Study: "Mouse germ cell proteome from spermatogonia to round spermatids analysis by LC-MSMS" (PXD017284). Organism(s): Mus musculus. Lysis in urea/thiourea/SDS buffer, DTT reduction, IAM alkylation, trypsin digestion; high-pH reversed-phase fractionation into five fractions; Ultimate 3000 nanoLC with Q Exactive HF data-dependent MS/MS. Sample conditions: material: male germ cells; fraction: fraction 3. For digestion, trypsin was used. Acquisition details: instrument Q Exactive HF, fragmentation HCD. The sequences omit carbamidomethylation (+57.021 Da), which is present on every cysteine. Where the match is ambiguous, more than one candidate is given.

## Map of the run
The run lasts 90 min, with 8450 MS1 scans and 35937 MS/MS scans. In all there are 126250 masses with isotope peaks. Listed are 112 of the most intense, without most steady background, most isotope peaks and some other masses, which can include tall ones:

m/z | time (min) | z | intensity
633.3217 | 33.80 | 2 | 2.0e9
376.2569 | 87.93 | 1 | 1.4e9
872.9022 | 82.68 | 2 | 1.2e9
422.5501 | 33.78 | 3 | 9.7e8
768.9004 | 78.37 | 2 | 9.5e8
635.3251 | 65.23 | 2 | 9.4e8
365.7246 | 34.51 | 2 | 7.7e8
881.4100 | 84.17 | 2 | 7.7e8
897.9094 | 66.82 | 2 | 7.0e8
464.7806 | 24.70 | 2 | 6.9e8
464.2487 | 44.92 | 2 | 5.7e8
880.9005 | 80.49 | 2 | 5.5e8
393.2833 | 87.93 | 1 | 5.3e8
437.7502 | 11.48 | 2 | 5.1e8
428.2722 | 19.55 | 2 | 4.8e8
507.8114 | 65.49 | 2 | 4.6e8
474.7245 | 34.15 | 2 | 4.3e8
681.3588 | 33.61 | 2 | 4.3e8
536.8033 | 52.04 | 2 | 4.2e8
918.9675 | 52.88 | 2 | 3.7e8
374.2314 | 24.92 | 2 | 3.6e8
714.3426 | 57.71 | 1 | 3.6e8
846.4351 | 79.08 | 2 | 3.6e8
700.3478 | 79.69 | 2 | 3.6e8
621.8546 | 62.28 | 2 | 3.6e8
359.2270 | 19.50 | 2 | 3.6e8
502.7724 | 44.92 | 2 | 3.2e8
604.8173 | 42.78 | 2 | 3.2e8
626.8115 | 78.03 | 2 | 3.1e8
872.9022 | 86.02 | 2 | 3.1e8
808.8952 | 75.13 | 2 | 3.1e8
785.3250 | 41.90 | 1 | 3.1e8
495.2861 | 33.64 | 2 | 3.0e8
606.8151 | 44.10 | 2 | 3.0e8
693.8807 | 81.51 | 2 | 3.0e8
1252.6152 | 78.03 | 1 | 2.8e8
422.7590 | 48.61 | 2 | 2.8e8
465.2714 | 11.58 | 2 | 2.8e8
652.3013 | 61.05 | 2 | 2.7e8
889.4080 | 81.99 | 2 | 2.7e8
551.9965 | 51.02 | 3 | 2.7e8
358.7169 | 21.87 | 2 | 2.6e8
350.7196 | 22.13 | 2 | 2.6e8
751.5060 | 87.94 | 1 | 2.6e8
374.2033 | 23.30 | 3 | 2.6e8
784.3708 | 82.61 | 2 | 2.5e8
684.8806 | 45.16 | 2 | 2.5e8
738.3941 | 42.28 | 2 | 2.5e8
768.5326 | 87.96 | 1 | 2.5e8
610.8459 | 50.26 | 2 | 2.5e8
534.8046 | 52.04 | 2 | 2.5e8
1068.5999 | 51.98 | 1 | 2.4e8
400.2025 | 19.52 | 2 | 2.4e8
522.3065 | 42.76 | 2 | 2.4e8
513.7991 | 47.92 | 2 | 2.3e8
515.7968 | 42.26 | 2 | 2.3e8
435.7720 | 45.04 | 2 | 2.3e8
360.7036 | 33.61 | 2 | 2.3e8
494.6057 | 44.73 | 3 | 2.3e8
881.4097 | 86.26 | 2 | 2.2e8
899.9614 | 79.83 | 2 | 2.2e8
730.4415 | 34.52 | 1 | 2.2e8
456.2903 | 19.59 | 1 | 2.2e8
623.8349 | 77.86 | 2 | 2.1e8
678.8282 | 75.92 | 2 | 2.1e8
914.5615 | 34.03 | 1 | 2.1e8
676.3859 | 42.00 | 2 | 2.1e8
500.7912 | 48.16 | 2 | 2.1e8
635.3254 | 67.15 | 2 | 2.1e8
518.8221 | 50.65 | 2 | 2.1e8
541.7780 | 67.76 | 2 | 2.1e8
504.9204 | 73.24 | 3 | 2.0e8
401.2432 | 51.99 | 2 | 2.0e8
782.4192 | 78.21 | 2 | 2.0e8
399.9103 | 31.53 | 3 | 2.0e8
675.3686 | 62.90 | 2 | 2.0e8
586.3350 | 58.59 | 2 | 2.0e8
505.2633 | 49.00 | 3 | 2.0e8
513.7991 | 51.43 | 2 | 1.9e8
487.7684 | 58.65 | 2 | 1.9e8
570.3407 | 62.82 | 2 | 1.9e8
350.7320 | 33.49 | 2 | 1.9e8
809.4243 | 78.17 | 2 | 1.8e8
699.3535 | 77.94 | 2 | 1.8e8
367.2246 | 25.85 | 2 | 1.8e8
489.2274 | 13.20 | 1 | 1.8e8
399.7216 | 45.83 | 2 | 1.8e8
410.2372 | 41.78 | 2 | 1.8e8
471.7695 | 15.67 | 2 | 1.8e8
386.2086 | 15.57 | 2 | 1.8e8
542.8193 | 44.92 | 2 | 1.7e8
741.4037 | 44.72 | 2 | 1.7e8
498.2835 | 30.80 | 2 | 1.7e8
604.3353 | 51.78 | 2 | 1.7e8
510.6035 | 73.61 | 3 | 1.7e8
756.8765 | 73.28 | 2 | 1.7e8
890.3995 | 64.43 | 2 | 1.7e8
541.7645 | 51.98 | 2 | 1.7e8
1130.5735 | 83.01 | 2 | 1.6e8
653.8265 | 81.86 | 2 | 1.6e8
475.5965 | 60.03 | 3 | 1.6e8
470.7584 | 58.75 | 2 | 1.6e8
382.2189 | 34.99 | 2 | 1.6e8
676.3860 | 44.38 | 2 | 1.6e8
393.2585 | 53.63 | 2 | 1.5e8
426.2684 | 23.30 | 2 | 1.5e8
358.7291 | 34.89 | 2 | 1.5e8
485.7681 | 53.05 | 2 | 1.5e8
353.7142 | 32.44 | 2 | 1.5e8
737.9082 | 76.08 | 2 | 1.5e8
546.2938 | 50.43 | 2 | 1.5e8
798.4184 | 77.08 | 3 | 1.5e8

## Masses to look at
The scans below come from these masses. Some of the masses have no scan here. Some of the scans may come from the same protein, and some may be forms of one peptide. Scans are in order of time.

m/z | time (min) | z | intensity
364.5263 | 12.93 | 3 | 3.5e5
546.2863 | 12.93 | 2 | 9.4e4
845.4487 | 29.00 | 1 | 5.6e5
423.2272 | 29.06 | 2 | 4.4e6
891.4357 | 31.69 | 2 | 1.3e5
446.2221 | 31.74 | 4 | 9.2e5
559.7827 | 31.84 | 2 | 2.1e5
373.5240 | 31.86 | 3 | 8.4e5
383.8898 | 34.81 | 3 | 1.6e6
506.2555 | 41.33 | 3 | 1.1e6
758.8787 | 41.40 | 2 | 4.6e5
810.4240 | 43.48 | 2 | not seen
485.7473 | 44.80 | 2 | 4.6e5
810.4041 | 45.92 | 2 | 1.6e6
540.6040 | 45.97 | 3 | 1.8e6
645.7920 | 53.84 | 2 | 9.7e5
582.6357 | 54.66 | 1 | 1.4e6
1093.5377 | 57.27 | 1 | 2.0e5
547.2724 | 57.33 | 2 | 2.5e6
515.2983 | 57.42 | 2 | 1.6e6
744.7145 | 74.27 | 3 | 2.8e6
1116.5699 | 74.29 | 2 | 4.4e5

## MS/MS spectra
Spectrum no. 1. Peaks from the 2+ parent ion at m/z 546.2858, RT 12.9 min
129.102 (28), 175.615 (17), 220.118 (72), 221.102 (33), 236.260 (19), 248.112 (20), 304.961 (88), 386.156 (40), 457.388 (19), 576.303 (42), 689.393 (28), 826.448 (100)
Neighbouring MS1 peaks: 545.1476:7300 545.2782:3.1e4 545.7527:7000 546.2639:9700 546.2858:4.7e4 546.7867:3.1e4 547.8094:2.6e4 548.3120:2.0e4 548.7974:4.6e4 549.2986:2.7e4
Interpretation: QHHILNSSR
Certainty: good, 90%
Not ruled out: none
Explained peaks: 826.45 y7 | 576.30 y5 | 386.16 b3-NH3 | 689.39 y6 | 248.11 b2-H2O

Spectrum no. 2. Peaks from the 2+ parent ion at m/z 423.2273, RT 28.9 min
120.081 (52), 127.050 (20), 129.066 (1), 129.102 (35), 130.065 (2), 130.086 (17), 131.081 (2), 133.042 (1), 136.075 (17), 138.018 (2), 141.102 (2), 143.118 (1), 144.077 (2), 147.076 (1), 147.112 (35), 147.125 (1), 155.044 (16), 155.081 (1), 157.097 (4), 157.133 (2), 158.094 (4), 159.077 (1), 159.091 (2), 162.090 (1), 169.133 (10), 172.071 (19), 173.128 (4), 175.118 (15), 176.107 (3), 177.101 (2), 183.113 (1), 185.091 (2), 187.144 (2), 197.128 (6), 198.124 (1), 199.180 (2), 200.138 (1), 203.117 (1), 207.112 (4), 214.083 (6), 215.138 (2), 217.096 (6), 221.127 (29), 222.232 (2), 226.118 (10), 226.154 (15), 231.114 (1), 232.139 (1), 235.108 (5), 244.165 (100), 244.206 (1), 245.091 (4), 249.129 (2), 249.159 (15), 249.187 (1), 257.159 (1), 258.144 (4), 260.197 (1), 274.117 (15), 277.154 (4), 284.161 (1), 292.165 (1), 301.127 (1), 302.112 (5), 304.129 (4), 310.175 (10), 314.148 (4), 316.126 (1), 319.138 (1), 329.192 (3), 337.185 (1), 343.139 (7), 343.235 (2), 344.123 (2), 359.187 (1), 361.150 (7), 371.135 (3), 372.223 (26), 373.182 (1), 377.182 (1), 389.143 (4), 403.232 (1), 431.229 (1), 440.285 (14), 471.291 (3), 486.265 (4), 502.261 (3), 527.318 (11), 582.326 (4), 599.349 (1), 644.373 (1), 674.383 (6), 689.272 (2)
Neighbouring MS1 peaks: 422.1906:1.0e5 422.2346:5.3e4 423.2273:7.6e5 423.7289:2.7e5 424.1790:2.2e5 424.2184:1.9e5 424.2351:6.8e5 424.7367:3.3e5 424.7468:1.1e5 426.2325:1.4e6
Interpretation: GNFSPVPK
Certainty: firm, 99%
Not ruled out: none
Explained peaks: 244.17 y2 | 120.08 F immonium | 147.11 y1 | 129.10 y1-H2O | 172.07 b2 | 130.09 y1-NH3 | 155.04 b2-NH3 | 226.15 y2-H2O | 440.29 y4 | 527.32 y5 | 169.13 PV-CO internal | 197.13 PV internal | 674.38 y6 | 217.10 FS-H2O internal | 302.11 b3-NH3 | 235.11 FS internal | 389.14 b4-NH3 | 157.10 SP-CO internal | 207.11 FS-CO internal | 185.09 SP internal | 343.24 y3 | 144.08 a2 | 284.16 SPV internal | 301.13 b3-H2O | 319.14 b3 | 431.23 FSPV internal

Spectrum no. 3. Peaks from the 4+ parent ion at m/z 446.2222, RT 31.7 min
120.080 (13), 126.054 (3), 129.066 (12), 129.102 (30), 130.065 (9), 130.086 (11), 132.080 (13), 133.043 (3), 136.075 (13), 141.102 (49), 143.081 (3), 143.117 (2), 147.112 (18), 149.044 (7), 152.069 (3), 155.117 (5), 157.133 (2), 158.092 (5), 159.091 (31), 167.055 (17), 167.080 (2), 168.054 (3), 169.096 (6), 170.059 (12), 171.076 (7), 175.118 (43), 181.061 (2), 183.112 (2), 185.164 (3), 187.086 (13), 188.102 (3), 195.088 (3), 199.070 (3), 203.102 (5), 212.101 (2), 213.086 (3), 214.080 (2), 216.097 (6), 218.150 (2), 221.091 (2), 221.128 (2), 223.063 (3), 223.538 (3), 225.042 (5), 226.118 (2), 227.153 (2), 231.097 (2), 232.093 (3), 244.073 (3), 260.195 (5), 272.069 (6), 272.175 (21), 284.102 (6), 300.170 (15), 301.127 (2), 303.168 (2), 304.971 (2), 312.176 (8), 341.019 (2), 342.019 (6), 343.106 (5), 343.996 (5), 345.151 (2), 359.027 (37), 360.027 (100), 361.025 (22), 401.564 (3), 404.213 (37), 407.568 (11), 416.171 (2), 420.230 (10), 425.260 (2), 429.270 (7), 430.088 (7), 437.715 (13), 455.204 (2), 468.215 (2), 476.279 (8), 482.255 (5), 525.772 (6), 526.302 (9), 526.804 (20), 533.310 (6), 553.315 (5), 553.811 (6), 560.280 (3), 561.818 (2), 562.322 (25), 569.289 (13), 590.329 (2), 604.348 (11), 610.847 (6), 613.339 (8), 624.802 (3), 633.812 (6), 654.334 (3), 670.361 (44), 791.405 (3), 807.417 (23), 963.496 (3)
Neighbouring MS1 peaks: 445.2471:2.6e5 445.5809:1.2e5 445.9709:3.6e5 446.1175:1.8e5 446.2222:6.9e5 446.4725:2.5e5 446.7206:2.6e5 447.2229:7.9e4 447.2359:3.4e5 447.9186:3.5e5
Interpretation: LWNTESSGVHGSTLHR picked at isotope +1
Certainty: firm, 99%
Not ruled out: none
Explained peaks: 670.36 y6 | 175.12 y1 | 404.21 y7^2 | 159.09 W immonium | 807.42 y7 | 272.18 a2 | 300.17 b2 | 569.29 y11^2 | 526.30 y4 | 312.18 y2 | 613.34 y5 | 633.81 y12^2 | 525.77 y10^2 | 158.09 y1-NH3 | 482.26 y9^2 | 624.80 y12-H2O^2 | 232.09 SSG internal | 560.28 y11-H2O^2 | 425.26 y3 | 214.08 SSG-H2O internal

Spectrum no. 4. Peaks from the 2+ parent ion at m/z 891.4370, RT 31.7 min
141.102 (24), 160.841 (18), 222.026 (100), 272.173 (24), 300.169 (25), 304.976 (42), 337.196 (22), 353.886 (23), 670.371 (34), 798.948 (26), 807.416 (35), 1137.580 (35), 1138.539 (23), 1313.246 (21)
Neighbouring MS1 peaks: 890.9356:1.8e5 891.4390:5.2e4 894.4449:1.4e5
Interpretation: LWNTESSGVHGSTLHR picked at isotope +1
Certainty: good, 90%
Not ruled out: none
Explained peaks: 1137.58 y11 | 807.42 y7 | 670.37 y6 | 300.17 b2 | 272.17 a2

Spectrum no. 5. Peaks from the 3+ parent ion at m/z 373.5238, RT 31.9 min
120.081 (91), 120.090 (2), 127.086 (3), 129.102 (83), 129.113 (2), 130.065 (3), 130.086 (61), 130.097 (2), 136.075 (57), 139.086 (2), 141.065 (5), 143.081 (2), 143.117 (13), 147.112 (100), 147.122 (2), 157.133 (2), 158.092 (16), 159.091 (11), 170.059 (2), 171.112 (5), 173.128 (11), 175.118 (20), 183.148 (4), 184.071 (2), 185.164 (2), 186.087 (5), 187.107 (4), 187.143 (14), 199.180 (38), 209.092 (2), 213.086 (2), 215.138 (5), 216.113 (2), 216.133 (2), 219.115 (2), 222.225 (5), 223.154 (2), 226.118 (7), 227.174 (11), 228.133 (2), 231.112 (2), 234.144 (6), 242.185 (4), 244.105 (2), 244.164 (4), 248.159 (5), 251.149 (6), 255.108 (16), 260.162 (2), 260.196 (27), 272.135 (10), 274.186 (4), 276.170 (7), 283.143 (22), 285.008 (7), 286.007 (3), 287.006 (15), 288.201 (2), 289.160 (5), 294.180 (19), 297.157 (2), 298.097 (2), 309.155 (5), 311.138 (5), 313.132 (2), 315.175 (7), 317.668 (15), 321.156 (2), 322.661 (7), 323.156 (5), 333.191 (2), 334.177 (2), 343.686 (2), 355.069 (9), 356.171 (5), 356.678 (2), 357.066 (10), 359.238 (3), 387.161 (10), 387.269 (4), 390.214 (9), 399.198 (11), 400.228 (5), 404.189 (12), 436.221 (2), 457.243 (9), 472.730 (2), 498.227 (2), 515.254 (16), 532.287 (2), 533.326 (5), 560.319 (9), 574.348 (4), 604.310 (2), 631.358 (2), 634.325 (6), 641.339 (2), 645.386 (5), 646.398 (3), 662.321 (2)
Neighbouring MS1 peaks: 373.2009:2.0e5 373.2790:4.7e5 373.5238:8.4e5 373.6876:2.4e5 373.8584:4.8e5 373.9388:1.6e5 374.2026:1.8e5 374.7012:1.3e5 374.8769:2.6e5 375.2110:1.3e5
Interpretation: DRDKFYFK
Certainty: firm, 99%
Not ruled out: none
Explained peaks: 147.11 y1 | 120.08 F immonium | 129.10 y1-H2O | 130.09 y1-NH3 | 136.08 Y immonium | 283.14 FY-CO internal | 294.18 y2 | 515.25 b4 | 255.11 b2-NH3 | 404.19 b6-H2O^2 | 387.16 b3 | 272.14 b2 | 457.24 y3 | 322.66 b5-H2O^2 | 276.17 y2-H2O | 634.33 a5 | 323.16 b5-NH3^2 | 311.14 FY internal | 400.23 RDK internal | 129.11 R immonium | 498.23 b4-NH3 | 662.32 b5 | 604.31 y4

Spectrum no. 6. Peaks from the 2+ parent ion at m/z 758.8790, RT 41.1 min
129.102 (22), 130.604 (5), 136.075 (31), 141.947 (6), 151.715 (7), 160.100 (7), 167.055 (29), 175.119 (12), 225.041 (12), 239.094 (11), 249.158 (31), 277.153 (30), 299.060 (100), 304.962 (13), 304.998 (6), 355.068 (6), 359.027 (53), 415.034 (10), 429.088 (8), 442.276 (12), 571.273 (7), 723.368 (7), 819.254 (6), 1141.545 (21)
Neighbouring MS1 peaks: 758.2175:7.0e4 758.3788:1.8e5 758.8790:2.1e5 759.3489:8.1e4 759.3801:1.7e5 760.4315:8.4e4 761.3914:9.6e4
Interpretation: YLVTGESGHMPAVR
Certainty: good, 90%
Not ruled out: none
Explained peaks: 249.16 a2 | 136.08 Y immonium | 277.15 b2 | 1141.55 y11 | 175.12 y1 | 442.28 y4 | 571.27 y11^2

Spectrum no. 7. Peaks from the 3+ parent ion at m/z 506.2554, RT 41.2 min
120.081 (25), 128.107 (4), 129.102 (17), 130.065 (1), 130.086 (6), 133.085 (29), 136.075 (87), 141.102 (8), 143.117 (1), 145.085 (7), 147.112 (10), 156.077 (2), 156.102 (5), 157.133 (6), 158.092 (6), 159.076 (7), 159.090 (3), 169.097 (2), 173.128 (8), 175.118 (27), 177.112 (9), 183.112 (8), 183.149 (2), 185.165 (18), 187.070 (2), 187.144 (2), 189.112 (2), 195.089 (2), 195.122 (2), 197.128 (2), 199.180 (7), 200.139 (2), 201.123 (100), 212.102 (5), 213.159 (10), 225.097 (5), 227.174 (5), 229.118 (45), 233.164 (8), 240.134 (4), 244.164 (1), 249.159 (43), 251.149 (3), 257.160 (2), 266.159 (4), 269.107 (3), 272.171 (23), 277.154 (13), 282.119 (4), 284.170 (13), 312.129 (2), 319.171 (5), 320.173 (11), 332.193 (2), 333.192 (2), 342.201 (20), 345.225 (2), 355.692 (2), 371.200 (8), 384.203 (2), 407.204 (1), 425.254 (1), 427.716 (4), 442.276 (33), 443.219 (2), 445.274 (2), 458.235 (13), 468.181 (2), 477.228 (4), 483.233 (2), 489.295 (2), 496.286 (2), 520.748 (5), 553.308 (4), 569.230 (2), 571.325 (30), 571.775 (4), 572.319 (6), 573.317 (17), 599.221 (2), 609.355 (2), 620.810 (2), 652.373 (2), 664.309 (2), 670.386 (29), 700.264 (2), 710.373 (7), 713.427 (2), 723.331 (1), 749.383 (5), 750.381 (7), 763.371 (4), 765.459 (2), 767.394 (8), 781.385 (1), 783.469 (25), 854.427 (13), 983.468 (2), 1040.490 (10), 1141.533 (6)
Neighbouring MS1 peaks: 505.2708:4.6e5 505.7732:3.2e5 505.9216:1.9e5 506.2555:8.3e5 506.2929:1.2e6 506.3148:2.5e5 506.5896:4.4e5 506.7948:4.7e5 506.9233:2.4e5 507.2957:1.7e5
The same neutral mass as scan 6, at another charge and at about the same time. The peaks in common include scan 6's b2, y1, y4 and y11.
Interpretation: YLVTGESGHMPAVR
Certainty: firm, 99%
Not ruled out: none
Explained peaks: 136.08 Y immonium | 249.16 a2 | 442.28 y4 | 175.12 y1 | 573.32 y5 | 854.43 y8 | 277.15 b2 | 1040.49 y10 | 767.39 y7 | 710.37 y6 | 1141.53 y11 | 158.09 y1-NH3 | 520.75 y10^2 | 427.72 y8^2 | 282.12 SGH internal | 257.16 y2-NH3 | 355.69 y6^2 | 384.20 y7^2 | 483.23 y9-H2O^2 | 620.81 y12^2 | 983.47 y9 | 345.23 y3 | 425.25 y4-NH3
Looks chimeric with: DILVLSSHK, 2+, precursor 506.29. Ions: 147.11 y1 | 229.12 b2 | 284.17 y2 | 342.20 b3 | 371.20 y3 | 458.24 y4 | 670.39 y6 | 783.47 y7

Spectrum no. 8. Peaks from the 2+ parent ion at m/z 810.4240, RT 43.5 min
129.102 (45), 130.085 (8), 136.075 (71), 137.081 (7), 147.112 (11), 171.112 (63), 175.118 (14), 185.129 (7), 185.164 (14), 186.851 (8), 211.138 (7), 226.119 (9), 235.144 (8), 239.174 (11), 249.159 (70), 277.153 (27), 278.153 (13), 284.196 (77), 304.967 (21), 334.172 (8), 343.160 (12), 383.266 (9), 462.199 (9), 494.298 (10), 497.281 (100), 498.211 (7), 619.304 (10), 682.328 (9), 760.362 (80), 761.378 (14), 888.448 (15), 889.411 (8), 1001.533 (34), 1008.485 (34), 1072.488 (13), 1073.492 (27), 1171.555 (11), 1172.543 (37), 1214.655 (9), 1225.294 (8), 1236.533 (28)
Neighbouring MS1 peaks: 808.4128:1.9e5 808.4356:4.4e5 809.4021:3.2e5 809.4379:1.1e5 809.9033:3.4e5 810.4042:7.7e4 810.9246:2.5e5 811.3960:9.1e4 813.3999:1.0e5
Interpretation: YIENVLKPQQEMK
Certainty: firm, 99%
Not ruled out: none
Explained peaks: 760.36 y6 | 136.08 Y immonium | 249.16 a2 | 129.10 y1-H2O | 1001.53 y8 | 277.15 b2 | 888.45 y7 | 278.15 y2 | 343.16 ENV internal | 147.11 y1 | 619.30 b5 | 1214.66 y10 | 130.09 y1-NH3

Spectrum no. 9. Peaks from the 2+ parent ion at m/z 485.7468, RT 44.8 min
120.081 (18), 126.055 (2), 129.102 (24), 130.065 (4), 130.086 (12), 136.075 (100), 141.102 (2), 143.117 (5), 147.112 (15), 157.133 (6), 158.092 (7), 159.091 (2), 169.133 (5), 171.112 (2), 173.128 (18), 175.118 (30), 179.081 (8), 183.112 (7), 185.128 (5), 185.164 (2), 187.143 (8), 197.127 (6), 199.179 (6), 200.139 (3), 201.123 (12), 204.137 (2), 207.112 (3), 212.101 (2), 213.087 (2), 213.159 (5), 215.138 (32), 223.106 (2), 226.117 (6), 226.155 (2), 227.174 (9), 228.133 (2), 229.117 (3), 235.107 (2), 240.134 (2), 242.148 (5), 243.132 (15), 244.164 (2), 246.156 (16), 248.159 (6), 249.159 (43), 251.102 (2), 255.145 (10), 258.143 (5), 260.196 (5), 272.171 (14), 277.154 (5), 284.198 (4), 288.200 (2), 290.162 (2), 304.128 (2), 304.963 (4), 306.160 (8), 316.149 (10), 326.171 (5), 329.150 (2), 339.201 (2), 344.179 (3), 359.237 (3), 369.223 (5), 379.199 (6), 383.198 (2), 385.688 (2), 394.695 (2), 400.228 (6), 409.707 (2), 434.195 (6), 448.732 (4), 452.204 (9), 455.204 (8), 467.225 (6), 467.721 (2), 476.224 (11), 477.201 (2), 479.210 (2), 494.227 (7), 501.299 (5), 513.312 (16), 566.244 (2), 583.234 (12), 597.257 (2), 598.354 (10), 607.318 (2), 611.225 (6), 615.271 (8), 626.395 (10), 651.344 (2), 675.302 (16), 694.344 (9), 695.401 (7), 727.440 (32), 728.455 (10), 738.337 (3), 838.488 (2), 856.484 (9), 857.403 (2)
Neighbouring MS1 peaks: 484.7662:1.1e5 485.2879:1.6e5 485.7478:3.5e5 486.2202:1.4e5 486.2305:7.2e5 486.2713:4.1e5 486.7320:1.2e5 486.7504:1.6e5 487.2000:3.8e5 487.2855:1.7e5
Interpretation: IYSLDMTK
Certainty: firm, 99%
Not ruled out: none
Explained peaks: 136.08 Y immonium | 249.16 a2 | 129.10 y1-H2O | 147.11 y1 | 130.09 y1-NH3 | 316.15 SLD internal | 694.34 y6 | 494.23 y4 | 248.16 y2 | 379.20 y3 | 277.15 b2 | 477.20 y4-NH3 | 479.21 YSLD internal | 857.40 y7 | 607.32 y5

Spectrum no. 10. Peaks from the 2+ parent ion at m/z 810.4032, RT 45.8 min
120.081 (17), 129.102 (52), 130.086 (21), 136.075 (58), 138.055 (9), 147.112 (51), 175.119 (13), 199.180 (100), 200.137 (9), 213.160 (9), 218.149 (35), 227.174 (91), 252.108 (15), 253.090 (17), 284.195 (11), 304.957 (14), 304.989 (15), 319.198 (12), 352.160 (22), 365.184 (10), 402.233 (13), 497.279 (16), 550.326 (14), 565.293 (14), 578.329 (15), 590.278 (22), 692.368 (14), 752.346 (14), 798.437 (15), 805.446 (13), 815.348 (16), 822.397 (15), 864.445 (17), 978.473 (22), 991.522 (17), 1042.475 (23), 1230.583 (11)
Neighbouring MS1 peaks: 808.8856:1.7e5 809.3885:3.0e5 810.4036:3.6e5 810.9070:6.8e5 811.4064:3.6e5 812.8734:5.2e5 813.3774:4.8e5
Interpretation: LIVDHNIADYM(+15.99)TAK
Certainty: firm, 99%
Not ruled out: none
Explained peaks: 199.18 a2 | 227.17 b2 | 136.08 Y immonium | 129.10 y1-H2O | 147.11 y1 | 218.15 y2 | 1042.48 y9 | 590.28 y10^2 | 352.16 VDH internal | 130.09 y1-NH3 | 991.52 b9 | 253.09 DH internal | 864.45 y8-CH4SO | 815.35 y7 | 252.11 HN internal | 578.33 b5 | 692.37 b6 | 565.29 y5-CH4SO | 402.23 y4-CH4SO | 805.45 b7 | 319.20 y3 | 200.14 y2-H2O | 213.16 IV internal

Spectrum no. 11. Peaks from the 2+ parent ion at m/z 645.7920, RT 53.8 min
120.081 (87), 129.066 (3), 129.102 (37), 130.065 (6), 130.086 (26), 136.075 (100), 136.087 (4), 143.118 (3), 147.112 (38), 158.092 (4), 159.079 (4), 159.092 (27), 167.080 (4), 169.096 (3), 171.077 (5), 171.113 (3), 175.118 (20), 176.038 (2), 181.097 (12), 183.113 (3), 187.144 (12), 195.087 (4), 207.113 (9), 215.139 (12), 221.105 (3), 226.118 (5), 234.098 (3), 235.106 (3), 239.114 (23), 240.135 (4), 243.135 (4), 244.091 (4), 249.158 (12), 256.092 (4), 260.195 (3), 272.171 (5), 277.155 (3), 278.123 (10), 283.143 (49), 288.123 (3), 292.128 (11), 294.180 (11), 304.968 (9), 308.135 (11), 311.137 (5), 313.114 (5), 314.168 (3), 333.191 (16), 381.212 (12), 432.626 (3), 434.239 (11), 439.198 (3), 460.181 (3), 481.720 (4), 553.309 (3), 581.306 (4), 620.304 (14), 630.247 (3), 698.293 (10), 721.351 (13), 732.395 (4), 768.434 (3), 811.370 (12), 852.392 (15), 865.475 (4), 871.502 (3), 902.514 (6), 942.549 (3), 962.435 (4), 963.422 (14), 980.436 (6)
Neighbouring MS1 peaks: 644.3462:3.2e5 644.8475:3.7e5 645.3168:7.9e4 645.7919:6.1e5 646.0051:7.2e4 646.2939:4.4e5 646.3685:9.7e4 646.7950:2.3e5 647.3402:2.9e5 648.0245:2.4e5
Interpretation: FYQMTGETWK
Certainty: firm, 99%
Not ruled out: none
Explained peaks: 136.08 Y immonium | 120.08 F immonium | 283.14 a2 | 147.11 y1 | 129.10 y1-H2O | 159.09 W immonium | 130.09 y1-NH3 | 333.19 y2 | 852.39 y7 | 963.42 y8-NH3 | 620.30 y5 | 721.35 y6 | 292.13 YQ internal | 434.24 y3 | 311.14 b2 | 481.72 y8-H2O^2 | 962.44 y8-H2O | 439.20 b3

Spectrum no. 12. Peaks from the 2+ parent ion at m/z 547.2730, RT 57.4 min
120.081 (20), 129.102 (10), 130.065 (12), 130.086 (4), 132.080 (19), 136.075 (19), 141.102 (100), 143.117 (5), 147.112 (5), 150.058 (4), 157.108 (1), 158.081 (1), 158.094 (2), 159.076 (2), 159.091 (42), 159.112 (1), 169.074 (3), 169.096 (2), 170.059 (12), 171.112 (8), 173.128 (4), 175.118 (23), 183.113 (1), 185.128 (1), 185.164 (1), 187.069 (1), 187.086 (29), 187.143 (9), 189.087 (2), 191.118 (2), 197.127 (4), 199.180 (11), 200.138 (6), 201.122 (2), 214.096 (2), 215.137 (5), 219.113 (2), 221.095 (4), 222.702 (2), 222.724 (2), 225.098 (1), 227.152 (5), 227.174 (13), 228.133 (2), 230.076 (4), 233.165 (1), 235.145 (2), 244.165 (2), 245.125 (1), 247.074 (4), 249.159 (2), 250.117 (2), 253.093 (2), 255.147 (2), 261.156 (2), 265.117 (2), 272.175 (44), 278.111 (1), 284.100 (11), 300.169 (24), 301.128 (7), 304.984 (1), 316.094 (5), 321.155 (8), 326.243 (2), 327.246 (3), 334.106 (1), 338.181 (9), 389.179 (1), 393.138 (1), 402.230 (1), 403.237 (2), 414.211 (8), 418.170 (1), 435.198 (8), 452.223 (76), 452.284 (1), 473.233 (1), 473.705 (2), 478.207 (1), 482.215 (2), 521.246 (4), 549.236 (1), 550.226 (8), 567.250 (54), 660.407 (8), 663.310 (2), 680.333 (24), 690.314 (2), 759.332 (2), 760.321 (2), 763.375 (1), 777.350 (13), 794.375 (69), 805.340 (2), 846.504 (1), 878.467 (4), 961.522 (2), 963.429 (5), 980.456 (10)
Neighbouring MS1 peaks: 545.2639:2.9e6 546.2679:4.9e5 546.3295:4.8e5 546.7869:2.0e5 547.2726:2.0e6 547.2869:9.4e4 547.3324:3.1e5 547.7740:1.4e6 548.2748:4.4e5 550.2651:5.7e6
Interpretation: LWNLN(+0.98)NYR
Certainty: firm, 99%
Not ruled out: none
Explained peaks: 452.22 y3 | 794.38 y6 | 567.25 y4 | 272.18 a2 | 159.09 W immonium | 680.33 y5 | 300.17 b2 | 175.12 y1 | 136.08 Y immonium | 777.35 y6-NH3 | 980.46 y7 | 338.18 y2 | 435.20 y3-NH3 | 321.16 y2-NH3 | 550.23 y4-NH3 | 414.21 b3 | 301.13 WN internal | 200.14 NL-CO internal | 963.43 y7-NH3 | 230.08 N(+0.98)N internal | 158.09 y1-NH3 | 250.12 NY-CO internal | 228.13 NL internal | 663.31 y5-NH3 | 482.22 y7-NH3^2 | 278.11 NY internal | 393.14 N(+0.98)NY internal | 389.18 y6-NH3^2 | 157.11 y1-H2O | 549.24 y4-H2O

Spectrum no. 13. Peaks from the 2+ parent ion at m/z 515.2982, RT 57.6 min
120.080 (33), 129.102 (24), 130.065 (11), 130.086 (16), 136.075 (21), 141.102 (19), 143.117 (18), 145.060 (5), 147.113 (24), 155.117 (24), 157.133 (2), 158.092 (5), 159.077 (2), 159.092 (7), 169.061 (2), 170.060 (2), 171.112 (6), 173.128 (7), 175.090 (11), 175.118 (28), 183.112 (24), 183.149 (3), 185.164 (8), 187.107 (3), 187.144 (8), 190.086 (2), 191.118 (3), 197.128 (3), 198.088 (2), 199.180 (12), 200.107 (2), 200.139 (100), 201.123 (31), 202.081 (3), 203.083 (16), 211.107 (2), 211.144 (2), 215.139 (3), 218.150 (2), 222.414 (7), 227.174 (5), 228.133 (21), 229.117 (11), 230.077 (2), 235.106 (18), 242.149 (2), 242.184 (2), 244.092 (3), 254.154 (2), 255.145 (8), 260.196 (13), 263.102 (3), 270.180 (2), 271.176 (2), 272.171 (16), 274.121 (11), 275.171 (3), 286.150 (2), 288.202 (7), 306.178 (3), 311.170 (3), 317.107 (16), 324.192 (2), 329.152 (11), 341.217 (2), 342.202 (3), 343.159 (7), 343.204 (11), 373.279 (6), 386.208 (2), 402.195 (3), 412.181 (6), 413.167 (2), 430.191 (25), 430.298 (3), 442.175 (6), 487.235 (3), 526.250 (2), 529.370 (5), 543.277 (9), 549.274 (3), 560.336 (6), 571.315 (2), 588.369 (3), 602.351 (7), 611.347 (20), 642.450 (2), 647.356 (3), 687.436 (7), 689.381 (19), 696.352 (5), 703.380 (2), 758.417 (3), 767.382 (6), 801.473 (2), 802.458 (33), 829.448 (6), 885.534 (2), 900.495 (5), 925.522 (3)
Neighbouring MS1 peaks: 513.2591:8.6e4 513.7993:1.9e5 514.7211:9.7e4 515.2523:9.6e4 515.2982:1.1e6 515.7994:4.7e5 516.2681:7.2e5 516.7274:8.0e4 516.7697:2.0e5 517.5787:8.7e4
Interpretation: NILSNDLIK
Certainty: firm, 99%
Not ruled out: none
Explained peaks: 200.14 a2 | 802.46 y7 | 430.19 LSND internal | 147.11 y1 | 129.10 y1-H2O | 228.13 b2 | 689.38 y6 | 317.11 SND internal | 130.09 y1-NH3 | 260.20 y2 | 602.35 y5 | 343.16 NDL internal | 373.28 y3 | 342.20 DLI internal | 242.18 y2-H2O | 211.11 b2-NH3 | 341.22 b3 | 324.19 b3-NH3

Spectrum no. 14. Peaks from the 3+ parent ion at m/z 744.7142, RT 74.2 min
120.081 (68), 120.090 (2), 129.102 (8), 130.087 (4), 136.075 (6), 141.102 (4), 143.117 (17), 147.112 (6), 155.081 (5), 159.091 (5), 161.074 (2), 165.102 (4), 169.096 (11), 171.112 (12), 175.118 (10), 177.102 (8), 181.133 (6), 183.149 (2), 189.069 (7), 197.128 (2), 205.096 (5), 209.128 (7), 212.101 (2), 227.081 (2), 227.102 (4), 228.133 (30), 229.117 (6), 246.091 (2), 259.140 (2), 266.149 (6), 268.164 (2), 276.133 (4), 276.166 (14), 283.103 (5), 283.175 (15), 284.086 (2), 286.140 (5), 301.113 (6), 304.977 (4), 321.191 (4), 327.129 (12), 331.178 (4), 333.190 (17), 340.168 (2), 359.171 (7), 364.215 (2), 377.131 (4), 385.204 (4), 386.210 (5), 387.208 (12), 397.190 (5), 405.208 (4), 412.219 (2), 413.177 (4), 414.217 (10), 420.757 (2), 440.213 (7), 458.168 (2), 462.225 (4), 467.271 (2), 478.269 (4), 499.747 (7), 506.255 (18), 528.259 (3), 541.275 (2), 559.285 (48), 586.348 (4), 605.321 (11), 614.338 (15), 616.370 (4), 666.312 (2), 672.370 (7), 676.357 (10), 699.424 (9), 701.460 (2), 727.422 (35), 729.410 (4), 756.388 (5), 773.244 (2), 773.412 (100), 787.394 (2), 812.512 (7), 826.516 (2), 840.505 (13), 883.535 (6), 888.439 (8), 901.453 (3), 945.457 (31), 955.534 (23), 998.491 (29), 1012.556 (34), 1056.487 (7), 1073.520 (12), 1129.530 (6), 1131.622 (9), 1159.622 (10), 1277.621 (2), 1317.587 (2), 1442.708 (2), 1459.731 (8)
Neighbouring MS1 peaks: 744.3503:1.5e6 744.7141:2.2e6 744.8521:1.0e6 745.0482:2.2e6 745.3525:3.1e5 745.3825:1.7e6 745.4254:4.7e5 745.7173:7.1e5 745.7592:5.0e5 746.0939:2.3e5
Interpretation: RPVGGFLLDGFQGDPAVTETR
Certainty: firm, 99%
Not ruled out: none
Explained peaks: 773.41 y7 | 120.08 F immonium | 727.42 b7 | 1012.56 b10 | 945.46 y9 | 955.53 b9 | 506.26 y4 | 143.12 AV-CO internal | 614.34 b6 | 276.17 y2 | 840.51 b8 | 387.21 y7^2 | 171.11 AV internal | 1073.52 y10 | 605.32 y5 | 169.10 PA internal | 1159.62 b11 | 676.36 y6 | 175.12 y1 | 1131.62 a11 | 699.42 a7 | 177.10 GF-CO internal | 888.44 y8 | 1459.73 b14 | 812.51 a8 | 1056.49 y10-NH3 | 301.11 QGD internal | 229.12 LD internal | 286.14 LDG internal | 205.10 GF internal | 756.39 y7-NH3 | 405.21 y3 | 141.10 PA-CO internal | 586.35 a6 | 478.27 b9^2 | 276.13 FQ internal | 528.26 y10-H2O^2 | 420.76 b8^2 | 268.16 PAV internal | 259.14 y2-NH3 | 364.22 b7^2 | 467.27 b5 | 1442.71 b14-NH3 | 197.13 PV internal

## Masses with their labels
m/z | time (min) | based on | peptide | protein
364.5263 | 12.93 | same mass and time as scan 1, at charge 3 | QHHILNSSR | Mapkbp1
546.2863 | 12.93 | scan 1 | QHHILNSSR | Mapkbp1
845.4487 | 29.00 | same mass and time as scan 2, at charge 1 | GNFSPVPK | Rabgap1l
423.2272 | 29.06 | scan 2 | GNFSPVPK | Rabgap1l
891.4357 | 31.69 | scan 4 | LWNTESSGVHGSTLHR picked at isotope +1 | Mapkbp1
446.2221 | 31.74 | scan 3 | LWNTESSGVHGSTLHR picked at isotope +1 | Mapkbp1
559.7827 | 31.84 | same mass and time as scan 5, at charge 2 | DRDKFYFK | Rabgap1l
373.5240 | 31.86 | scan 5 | DRDKFYFK | Rabgap1l
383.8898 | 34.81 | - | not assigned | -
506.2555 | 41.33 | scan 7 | YLVTGESGHMPAVR | Mapkbp1
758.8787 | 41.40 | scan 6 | YLVTGESGHMPAVR | Mapkbp1
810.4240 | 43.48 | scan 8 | YIENVLKPQQEMK | Ubxn8
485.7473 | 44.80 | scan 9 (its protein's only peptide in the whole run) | IYSLDMTK | Glb1l2 (rests on one peptide)
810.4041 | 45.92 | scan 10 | LIVDHNIADYM(+15.99)TAK | Prpf8
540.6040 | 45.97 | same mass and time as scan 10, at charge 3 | LIVDHNIADYM(+15.99)TAK | Prpf8
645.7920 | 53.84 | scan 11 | FYQMTGETWK | Ubxn8
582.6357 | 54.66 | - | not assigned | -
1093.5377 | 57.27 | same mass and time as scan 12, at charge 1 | LWNLN(+0.98)NYR | Prpf8
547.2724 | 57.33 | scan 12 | LWNLN(+0.98)NYR | Prpf8
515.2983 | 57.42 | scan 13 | NILSNDLIK | Mapkbp1
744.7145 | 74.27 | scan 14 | RPVGGFLLDGFQGDPAVTETR | Qtrt2
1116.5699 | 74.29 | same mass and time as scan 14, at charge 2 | RPVGGFLLDGFQGDPAVTETR | Qtrt2

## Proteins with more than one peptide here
- Scans 1, 3, 4, 6, 7 and 13: 4 peptides of Mitogen-activated protein kinase-binding protein 1 (Mapkbp1, Q6NS57). These scans cover residues 83-91, 105-118 and 420-444 of its 1503 residues.
- Scans 2 and 5: 2 peptides of Rab GTPase-activating protein 1-like (Rabgap1l, A6H6A9). These scans cover residues 289-304 of its 815 residues.
- Scans 8 and 11: 2 peptides of UBX domain-containing protein 8 (Ubxn8, Q9QZ49). These scans cover residues 98-110 and 118-127 of its 277 residues.
- Scans 10 and 12: 2 peptides of Pre-mRNA-processing-splicing factor 8 (Prpf8, Q99PV0). These scans cover residues 999-1012 and 1464-1471 of its 2335 residues.